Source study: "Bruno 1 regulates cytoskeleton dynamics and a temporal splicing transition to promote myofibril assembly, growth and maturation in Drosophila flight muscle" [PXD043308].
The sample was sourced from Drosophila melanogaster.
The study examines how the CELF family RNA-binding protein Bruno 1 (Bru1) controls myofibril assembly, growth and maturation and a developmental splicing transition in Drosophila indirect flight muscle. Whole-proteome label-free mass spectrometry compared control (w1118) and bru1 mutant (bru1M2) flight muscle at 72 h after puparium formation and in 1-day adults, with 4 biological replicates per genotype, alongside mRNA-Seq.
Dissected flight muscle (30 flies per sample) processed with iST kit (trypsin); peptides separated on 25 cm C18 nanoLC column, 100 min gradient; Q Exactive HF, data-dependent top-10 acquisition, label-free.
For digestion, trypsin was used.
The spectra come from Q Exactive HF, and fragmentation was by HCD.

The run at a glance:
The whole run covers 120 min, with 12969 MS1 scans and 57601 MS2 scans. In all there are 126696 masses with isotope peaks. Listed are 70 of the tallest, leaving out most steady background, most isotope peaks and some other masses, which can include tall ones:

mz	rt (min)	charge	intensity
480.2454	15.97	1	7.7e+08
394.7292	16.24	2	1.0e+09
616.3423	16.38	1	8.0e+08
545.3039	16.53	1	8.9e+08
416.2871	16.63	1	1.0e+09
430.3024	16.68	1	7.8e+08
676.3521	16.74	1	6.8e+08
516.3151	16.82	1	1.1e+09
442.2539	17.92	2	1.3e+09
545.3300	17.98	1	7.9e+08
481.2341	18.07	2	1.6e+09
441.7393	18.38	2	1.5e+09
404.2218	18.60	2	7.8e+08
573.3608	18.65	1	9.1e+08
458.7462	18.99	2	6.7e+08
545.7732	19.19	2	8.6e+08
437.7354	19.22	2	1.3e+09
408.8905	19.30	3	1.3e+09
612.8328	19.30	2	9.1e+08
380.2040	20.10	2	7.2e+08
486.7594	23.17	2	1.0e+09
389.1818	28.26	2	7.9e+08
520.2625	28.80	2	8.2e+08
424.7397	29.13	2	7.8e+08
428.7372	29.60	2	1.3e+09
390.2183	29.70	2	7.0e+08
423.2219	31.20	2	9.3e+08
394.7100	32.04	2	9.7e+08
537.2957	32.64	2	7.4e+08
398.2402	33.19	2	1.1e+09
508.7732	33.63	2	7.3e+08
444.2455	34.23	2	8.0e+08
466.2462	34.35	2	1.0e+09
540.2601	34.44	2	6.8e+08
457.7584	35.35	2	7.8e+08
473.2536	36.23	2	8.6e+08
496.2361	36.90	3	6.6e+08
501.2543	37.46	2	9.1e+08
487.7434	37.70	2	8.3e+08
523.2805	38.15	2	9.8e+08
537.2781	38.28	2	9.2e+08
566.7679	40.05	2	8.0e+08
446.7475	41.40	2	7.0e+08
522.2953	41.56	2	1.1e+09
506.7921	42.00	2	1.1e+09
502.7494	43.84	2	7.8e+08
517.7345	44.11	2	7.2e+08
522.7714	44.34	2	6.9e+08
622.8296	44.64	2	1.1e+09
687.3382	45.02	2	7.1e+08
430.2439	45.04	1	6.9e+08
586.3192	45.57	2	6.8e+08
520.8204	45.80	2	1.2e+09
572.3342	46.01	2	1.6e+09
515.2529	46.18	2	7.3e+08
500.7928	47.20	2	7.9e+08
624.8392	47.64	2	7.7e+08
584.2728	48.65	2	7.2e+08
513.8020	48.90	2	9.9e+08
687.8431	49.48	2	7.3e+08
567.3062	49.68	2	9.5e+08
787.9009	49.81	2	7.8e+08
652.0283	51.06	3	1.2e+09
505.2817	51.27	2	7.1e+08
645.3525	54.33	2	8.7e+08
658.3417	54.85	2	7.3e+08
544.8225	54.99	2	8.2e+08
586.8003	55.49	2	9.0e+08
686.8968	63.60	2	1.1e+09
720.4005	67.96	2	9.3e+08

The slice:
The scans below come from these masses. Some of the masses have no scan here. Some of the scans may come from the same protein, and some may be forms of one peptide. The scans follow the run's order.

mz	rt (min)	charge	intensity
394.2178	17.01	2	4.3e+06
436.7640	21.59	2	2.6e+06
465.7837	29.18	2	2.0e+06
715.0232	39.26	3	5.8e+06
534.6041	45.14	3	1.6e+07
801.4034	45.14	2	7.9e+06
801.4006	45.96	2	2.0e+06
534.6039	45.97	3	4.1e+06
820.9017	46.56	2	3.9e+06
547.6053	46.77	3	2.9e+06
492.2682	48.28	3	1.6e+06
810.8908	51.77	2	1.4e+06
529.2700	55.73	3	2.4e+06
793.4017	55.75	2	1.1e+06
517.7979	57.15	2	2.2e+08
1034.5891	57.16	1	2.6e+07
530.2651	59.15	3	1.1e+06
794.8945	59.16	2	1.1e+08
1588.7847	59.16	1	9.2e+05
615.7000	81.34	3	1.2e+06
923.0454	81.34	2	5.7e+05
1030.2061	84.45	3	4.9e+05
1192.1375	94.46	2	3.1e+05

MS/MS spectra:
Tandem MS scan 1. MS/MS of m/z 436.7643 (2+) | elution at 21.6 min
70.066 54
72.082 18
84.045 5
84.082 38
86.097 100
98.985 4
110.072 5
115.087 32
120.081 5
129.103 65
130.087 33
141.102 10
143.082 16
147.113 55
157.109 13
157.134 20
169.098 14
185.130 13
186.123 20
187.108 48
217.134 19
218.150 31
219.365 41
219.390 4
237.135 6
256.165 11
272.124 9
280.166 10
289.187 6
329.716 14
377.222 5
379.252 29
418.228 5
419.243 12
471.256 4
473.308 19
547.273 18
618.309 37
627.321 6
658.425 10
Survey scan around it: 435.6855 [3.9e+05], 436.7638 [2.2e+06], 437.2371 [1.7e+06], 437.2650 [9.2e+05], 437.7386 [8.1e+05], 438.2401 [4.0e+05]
Possible sequences:
#1 DVK(+57.02)ALAAK: 75%
#2 none of these: 25%
Assigned peaks:
- immonium V, 72.082
- immonium K-NH3, 84.082
- immonium L/I, 86.097
- int(AA-CO), 115.087
- y1-H2O, 129.103
- y1-NH3, 130.087
- int(AA), 143.082
- y1, 147.113
- int(AL-CO), 157.134
- int(AL), 185.130
- a2, 187.108
- y2, 218.150
- int(ALA), 256.165
- y3, 289.187
- y6^2, 329.716
- y7^2, 379.252
- b4, 471.256
- y5, 473.308
- y6, 658.425

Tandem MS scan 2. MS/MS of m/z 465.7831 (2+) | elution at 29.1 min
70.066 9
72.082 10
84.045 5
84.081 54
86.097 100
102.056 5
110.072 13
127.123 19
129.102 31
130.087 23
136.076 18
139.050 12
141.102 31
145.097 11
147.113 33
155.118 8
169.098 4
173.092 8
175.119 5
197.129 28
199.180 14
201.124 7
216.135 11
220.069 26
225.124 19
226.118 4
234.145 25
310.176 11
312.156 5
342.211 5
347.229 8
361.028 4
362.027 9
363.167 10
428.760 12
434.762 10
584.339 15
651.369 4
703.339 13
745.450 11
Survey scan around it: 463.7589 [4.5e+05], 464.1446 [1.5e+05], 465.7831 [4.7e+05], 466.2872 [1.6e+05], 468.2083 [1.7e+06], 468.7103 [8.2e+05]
Possible sequences:
#1 K(+57.02)GVLEISK: 55%
#2 (+57.02)-KGVLEISK: 15%
#3 none of these: 30%
Assigned peaks (top candidate):
- immonium V, 72.082
- immonium E-H2O, 84.045
- immonium K-NH3, 84.081
- immonium L/I, 86.097
- immonium E, 102.056
- y1-H2O, 129.102
- y1-NH3, 130.087
- y1, 147.113
- y2-H2O, 216.135
- b2-NH3, 226.118
- y2, 234.145
- b3, 342.211
- y3, 347.229
- b5, 584.339
- y7, 745.450

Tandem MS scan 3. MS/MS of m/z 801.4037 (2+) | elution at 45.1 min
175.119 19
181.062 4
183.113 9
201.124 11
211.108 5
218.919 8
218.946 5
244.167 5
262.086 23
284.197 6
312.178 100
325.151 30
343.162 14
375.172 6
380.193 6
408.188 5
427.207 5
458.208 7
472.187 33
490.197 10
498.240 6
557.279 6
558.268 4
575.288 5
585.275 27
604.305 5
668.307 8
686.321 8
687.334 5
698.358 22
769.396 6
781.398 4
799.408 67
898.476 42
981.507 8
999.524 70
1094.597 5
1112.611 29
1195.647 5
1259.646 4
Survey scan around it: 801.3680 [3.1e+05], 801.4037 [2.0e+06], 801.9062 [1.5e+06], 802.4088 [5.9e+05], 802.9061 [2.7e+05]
Possible sequences:
#1 EVNM(+15.99)LTVTLSADHR: 99%
Assigned peaks:
- y1, 175.119
- a2, 201.124
- b2-H2O, 211.108
- int(NM(+15.99)), 262.086
- y2, 312.178
- b3-H2O, 325.151
- b3, 343.162
- int(NM(+15.99)L), 375.172
- y3, 427.207
- b4-H2O, 472.187
- b4, 490.197
- y4, 498.240
- y5, 585.275
- b6-H2O, 686.321
- y6, 698.358
- y7-H2O, 781.398
- y7, 799.408
- y8, 898.476
- y9-H2O, 981.507
- y9, 999.524
- y10-H2O, 1094.597
- y10, 1112.611
- y11-CH4SO, 1195.647
- y11, 1259.646

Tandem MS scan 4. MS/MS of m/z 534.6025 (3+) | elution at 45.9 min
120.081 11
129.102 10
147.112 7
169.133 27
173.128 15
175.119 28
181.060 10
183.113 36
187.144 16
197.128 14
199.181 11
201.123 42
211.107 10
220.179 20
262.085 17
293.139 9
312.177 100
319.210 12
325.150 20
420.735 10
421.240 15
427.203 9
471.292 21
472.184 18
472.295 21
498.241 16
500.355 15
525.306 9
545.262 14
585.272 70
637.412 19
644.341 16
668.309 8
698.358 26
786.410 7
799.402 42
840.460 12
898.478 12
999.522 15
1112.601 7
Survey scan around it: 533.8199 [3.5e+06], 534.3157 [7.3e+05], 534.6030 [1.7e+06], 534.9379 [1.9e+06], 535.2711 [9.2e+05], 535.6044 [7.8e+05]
The same neutral mass as scan 3, in a different charge state. Shared peaks include that scan's y3, y4, y5, y6, y7, y8, y9 and y10.
Possible sequences:
#1 EVNM(+15.99)LTVTLSADHR: 99%
Assigned peaks:
- y1, 175.119
- a2, 201.123
- b2-H2O, 211.107
- int(NM(+15.99)), 262.085
- y5^2, 293.139
- y2, 312.177
- b3-H2O, 325.150
- y3, 427.203
- b4-H2O, 472.184
- y4, 498.241
- y5, 585.272
- y6, 698.358
- y7, 799.402
- y8, 898.478
- y9, 999.522
- y10, 1112.601

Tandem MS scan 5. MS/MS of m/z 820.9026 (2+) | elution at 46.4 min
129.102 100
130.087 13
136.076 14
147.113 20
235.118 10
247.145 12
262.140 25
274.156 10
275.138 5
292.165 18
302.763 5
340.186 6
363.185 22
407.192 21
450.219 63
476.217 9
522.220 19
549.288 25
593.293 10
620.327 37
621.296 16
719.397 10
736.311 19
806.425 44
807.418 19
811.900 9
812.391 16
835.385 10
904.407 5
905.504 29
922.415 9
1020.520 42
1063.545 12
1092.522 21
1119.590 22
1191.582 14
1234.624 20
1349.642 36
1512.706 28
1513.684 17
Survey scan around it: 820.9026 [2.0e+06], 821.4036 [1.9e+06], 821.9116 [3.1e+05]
Possible sequences:
#1 KYDDVDVSVAVSTDK: 99%
Assigned peaks:
- y1-H2O, 129.102
- y1-NH3, 130.087
- immonium Y, 136.076
- y1, 147.113
- y2, 262.140
- b2-H2O, 274.156
- b2-NH3, 275.138
- b2, 292.165
- y3, 363.185
- b3, 407.192
- y4, 450.219
- b4, 522.220
- y5, 549.288
- y6, 620.327
- y7, 719.397
- b6, 736.311
- y8, 806.425
- prec-H2O^2, 811.900
- prec-NH3^2, 812.391
- b7, 835.385
- b8-H2O, 904.407
- b8, 922.415
- y10, 1020.520
- b10, 1092.522
- y11, 1119.590
- b11, 1191.582
- y12, 1234.624
- y13, 1349.642
- y14, 1512.706

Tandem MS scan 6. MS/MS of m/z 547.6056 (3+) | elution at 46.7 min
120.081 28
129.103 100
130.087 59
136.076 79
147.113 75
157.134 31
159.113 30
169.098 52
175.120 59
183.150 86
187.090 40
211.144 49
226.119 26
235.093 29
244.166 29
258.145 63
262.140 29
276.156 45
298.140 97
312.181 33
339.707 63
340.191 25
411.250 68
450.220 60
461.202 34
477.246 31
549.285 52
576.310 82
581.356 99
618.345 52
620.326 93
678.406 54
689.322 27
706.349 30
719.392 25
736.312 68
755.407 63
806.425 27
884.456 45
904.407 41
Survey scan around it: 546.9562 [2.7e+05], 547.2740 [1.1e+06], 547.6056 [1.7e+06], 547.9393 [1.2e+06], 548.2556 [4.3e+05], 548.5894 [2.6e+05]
Same neutral mass as scan 5, in a different charge state and at about the same time. Shared peaks include that scan's b6, y1, y2, y4, y5, y6, y7 and y8.
Possible sequences:
#1 KYDDVDVSVAVSTDK: 99%
Assigned peaks:
- y1-H2O, 129.103
- y1-NH3, 130.087
- immonium Y, 136.076
- y1, 147.113
- int(SVA), 258.145
- y2, 262.140
- y4, 450.220
- y5, 549.285
- y6, 620.326
- y7, 719.392
- b6, 736.312
- y8, 806.425
- b8-H2O, 904.407

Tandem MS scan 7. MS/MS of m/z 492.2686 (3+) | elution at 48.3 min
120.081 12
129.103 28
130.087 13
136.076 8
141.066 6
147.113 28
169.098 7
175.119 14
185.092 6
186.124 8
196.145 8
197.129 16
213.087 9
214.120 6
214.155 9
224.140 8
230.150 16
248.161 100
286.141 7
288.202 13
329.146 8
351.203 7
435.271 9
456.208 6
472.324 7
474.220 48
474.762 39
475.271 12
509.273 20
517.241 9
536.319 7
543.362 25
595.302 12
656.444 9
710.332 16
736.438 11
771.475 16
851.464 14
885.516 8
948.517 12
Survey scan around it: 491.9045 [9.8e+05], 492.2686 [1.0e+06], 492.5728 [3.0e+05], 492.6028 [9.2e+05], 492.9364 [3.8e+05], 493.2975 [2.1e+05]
Possible sequences:
#1 QLVADPDSLK(+57.02)GFK: 75%
#2 none of these: 25%
Assigned peaks:
- immonium F, 120.081
- y1-H2O, 129.103
- y1-NH3, 130.087
- y1, 147.113
- a2, 214.155
- b2-H2O, 224.140
- int(VAD), 286.141
- y3, 351.203
- y8^2, 474.762
- b5-H2O, 509.273
- y4, 536.319
- y6, 736.438
- y7, 851.464
- y8, 948.517

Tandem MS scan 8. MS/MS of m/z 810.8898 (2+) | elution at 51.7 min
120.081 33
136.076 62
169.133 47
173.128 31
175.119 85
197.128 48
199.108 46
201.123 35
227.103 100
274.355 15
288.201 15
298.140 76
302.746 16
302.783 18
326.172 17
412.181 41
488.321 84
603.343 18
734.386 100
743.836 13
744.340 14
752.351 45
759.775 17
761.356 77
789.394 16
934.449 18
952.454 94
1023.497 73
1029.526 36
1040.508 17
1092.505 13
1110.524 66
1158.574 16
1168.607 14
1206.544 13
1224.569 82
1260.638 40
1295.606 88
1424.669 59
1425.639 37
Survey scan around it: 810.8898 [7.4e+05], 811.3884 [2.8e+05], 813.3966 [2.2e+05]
Possible sequences:
#1 VPEANSAW(+31.99)MDTVIR: 90%
Assigned peaks:
- a2, 169.133
- int(TV-CO), 173.128
- y1, 175.119
- b2, 197.128
- int(PE-CO), 199.108
- int(TV), 201.123
- int(PE), 227.103
- y2, 288.201
- int(PEA), 298.140
- b3, 326.172
- int(PEAN), 412.181
- y4, 488.321
- y5, 603.343
- y6, 734.386
- y13-H2O^2, 752.351
- y13^2, 761.356
- y7-H2O, 934.449
- y7, 952.454
- y8, 1023.497
- y9-H2O, 1092.505
- y9, 1110.524
- y10-H2O, 1206.544
- y10, 1224.569
- y11, 1295.606

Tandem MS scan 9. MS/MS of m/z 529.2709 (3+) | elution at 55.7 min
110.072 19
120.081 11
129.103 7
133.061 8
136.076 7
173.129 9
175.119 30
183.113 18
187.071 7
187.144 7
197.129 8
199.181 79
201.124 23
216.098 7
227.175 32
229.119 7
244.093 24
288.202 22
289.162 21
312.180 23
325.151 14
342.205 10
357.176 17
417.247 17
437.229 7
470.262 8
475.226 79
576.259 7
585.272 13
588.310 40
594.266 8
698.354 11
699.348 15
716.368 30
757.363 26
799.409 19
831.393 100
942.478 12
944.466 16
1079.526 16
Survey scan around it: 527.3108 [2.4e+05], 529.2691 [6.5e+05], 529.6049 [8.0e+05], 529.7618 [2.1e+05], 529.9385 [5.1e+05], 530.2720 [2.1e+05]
Relative to scan 4, this peptide measures about 15.99 Da lighter. Recurring here: scan 4's y1, y2, y5, y6 and y7.
Possible sequences:
#1 EVNMLTVTLSADHR: 90%
Assigned peaks:
- immonium H, 110.072
- y1, 175.119
- a2, 201.124
- b2, 229.119
- y2, 312.180
- b3-H2O, 325.151
- y5, 585.272
- y6, 698.354
- y7, 799.409

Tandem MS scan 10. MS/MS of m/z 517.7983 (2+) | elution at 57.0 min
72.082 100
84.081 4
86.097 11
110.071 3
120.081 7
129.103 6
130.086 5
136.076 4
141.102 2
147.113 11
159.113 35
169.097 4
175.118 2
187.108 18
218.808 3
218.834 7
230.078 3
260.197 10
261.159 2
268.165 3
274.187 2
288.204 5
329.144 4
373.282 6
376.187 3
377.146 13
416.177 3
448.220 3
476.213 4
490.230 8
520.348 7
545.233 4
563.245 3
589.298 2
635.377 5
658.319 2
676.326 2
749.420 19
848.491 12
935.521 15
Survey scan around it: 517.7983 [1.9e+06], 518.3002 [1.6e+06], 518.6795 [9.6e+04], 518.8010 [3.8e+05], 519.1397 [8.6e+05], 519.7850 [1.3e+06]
Possible sequences:
#1 VSVNDFIIK: 99%
Assigned peaks:
- immonium V, 72.082
- immonium K-NH3, 84.081
- immonium L/I, 86.097
- immonium F, 120.081
- y1-H2O, 129.103
- y1-NH3, 130.086
- y1, 147.113
- a2, 159.113
- b2-H2O, 169.097
- b2, 187.108
- int(ND), 230.078
- y2, 260.197
- int(FI), 261.159
- b3-H2O, 268.165
- int(VND), 329.144
- y3, 373.282
- int(DFI), 376.187
- int(NDF), 377.146
- int(SVND), 416.177
- int(VNDF), 476.213
- int(NDFI), 490.230
- y4, 520.348
- y5, 635.377
- y6, 749.420
- y7, 848.491
- y8, 935.521

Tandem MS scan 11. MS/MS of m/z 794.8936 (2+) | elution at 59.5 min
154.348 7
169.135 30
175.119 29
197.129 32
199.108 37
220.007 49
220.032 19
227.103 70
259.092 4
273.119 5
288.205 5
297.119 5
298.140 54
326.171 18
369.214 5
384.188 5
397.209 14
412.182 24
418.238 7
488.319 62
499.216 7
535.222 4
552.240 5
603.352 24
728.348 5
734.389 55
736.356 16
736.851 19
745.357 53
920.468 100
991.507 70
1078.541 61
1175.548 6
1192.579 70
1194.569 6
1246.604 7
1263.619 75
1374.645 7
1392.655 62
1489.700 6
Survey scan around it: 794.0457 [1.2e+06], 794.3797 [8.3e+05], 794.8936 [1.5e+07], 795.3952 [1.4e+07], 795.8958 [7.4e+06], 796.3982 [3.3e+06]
Against scan 8, the neutral mass is about 31.99 Da lighter. Shared peaks include that scan's b2, b3, y1, y2, y4, y5 and y6. Moved by the same mass: scan 8's y7 to 920.468, y8 to 991.507, y9 to 1078.541, y10 to 1192.579, y11 to 1263.619.
Possible sequences:
#1 VPEANSAWMDTVIR: 99%
Assigned peaks:
- a2, 169.135
- y1, 175.119
- b2, 197.129
- int(PE-CO), 199.108
- int(PE), 227.103
- int(ANS), 273.119
- y2, 288.205
- int(PEA), 298.140
- b3, 326.171
- a4, 369.214
- b4, 397.209
- int(PEAN), 412.182
- y4, 488.319
- int(PEANS), 499.216
- y5, 603.352
- y6, 734.389
- y13-H2O^2, 736.356
- y13-NH3^2, 736.851
- y13^2, 745.357
- y7, 920.468
- y8, 991.507
- y9, 1078.541
- y10-NH3, 1175.548
- y10, 1192.579
- y11-NH3, 1246.604
- y11, 1263.619
- y12-H2O, 1374.645
- y12, 1392.655
- y13, 1489.700

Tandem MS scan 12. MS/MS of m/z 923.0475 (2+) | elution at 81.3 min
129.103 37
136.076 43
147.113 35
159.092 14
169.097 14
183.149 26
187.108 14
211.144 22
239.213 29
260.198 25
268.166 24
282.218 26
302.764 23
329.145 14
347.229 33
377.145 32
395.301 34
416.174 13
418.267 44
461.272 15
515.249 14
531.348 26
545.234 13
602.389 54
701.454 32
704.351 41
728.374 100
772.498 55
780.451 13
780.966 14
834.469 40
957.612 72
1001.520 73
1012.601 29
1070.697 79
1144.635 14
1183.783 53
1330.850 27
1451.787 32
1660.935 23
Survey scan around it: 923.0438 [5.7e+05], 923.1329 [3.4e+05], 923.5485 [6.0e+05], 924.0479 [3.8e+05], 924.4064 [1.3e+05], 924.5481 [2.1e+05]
Against scan 10, the neutral mass is about 810.50 Da heavier. The peaks in common include scan 10's b2, y1 and y2. Moved by the same mass: that scan's y3 to 1183.783 (y11 here), y4 to 1330.850 (y12 here).
Possible sequences:
#1 VSVNDFIIK(+57.02)AVAIASLK: 90%
Assigned peaks:
- y1-H2O, 129.103
- y1, 147.113
- b2-H2O, 169.097
- b2, 187.108
- y2, 260.198
- b3-H2O, 268.166
- int(VND), 329.145
- y3, 347.229
- int(NDF), 377.145
- y4, 418.267
- b5, 515.249
- y5, 531.348
- y6, 602.389
- y7, 701.454
- y8, 772.498
- y9, 957.612
- y10, 1070.697
- b10, 1144.635
- y11, 1183.783
- y12, 1330.850

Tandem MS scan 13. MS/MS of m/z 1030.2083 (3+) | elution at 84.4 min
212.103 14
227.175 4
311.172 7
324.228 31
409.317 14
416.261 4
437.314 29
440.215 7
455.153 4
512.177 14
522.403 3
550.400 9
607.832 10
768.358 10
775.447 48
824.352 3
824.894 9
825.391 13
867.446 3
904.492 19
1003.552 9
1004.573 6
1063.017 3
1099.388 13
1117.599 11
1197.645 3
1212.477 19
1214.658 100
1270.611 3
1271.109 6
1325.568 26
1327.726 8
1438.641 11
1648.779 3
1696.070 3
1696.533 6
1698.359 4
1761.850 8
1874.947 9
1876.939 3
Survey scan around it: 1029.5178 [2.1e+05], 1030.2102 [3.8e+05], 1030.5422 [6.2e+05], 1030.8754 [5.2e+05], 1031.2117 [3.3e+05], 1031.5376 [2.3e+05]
Possible sequences:
#1 IPIILPMWHEGMDDLLPNVEPYVIQR: 90%
Assigned peaks:
- int(PN), 212.103
- int(II), 227.175
- int(PNV), 311.172
- b3, 324.228
- a4, 409.317
- y3, 416.261
- b4, 437.314
- int(PNVE), 440.215
- a5, 522.403
- b5, 550.400
- y10^2, 607.832
- y6, 775.447
- b14^2, 824.894
- b14^2 isotope, 825.391
- y7, 904.492
- y8, 1003.552
- y18^2, 1063.017
- y9, 1117.599
- y10-NH3, 1197.645
- y10, 1214.658
- y11, 1327.726
- b14, 1648.779
- b15, 1761.850
- b16, 1874.947

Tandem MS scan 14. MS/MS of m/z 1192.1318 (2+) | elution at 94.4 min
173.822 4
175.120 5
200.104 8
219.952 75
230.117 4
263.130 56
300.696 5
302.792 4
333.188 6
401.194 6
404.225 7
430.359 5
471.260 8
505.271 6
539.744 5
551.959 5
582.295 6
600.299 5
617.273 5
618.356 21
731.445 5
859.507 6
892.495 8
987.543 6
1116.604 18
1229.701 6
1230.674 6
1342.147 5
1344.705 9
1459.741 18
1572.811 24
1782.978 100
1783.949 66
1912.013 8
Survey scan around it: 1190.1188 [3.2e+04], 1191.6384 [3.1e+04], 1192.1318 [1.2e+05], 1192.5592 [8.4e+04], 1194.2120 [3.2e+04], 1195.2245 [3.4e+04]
Possible sequences:
#1 AQTGLEPLLDDIEQQILTATGR with an M+1 precursor: 99%
Assigned peaks:
- y1, 175.120
- b2, 200.104
- y3, 333.188
- y4, 404.225
- b5, 471.260
- y5, 505.271
- b6-H2O, 582.295
- b6, 600.299
- y6, 618.356
- y7, 731.445
- y8, 859.507
- y9, 987.543
- y10, 1116.604
- y11, 1229.701
- y12, 1344.705
- y13, 1459.741
- y14, 1572.811
- y16, 1782.978
- y17, 1912.013

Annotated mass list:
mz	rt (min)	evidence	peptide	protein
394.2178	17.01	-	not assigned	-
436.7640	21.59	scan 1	DVK(+57.02)ALAAK (uncertain)	Dlat, if the peptide is right
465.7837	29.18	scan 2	K(+57.02)GVLEISK (uncertain)	Dlat, if the peptide is right
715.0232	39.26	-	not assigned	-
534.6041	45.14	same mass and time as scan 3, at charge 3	EVNM(+15.99)LTVTLSADHR	Dlat
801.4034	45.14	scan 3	EVNM(+15.99)LTVTLSADHR	Dlat
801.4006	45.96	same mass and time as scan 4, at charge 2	EVNM(+15.99)LTVTLSADHR	Dlat
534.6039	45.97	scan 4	EVNM(+15.99)LTVTLSADHR	Dlat
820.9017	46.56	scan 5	KYDDVDVSVAVSTDK	Dlat
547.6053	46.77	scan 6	KYDDVDVSVAVSTDK	Dlat
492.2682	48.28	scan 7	QLVADPDSLK(+57.02)GFK (uncertain)	Dlat, if the peptide is right
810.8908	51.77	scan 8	VPEANSAW(+31.99)MDTVIR	Dlat
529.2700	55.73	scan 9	EVNMLTVTLSADHR	Dlat
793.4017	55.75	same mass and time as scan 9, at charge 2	EVNMLTVTLSADHR	Dlat
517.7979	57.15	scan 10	VSVNDFIIK	Dlat
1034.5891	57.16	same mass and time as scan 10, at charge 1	VSVNDFIIK	Dlat
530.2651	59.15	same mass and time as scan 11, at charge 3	VPEANSAWMDTVIR	Dlat
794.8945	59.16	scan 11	VPEANSAWMDTVIR	Dlat
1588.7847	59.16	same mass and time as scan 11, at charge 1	VPEANSAWMDTVIR	Dlat
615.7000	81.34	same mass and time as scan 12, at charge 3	VSVNDFIIK(+57.02)AVAIASLK	Dlat
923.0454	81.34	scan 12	VSVNDFIIK(+57.02)AVAIASLK	Dlat
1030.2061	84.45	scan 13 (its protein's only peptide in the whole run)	IPIILPMWHEGMDDLLPNVEPYVIQR	Taz (rests on one peptide)
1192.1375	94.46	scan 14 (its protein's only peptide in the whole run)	AQTGLEPLLDDIEQQILTATGR with an M+1 precursor	RE67480p (Q8SYD1) (rests on one peptide)

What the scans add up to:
- Scans 3, 4, 5, 6, 8, 9, 10, 11 and 12: 5 peptides of dihydrolipoyllysine-residue acetyltransferase (Dlat, Q9VM14). These scans cover residues 338-383 and 473-486 of its 512 residues. Scans 1, 2 and 7 may belong here too.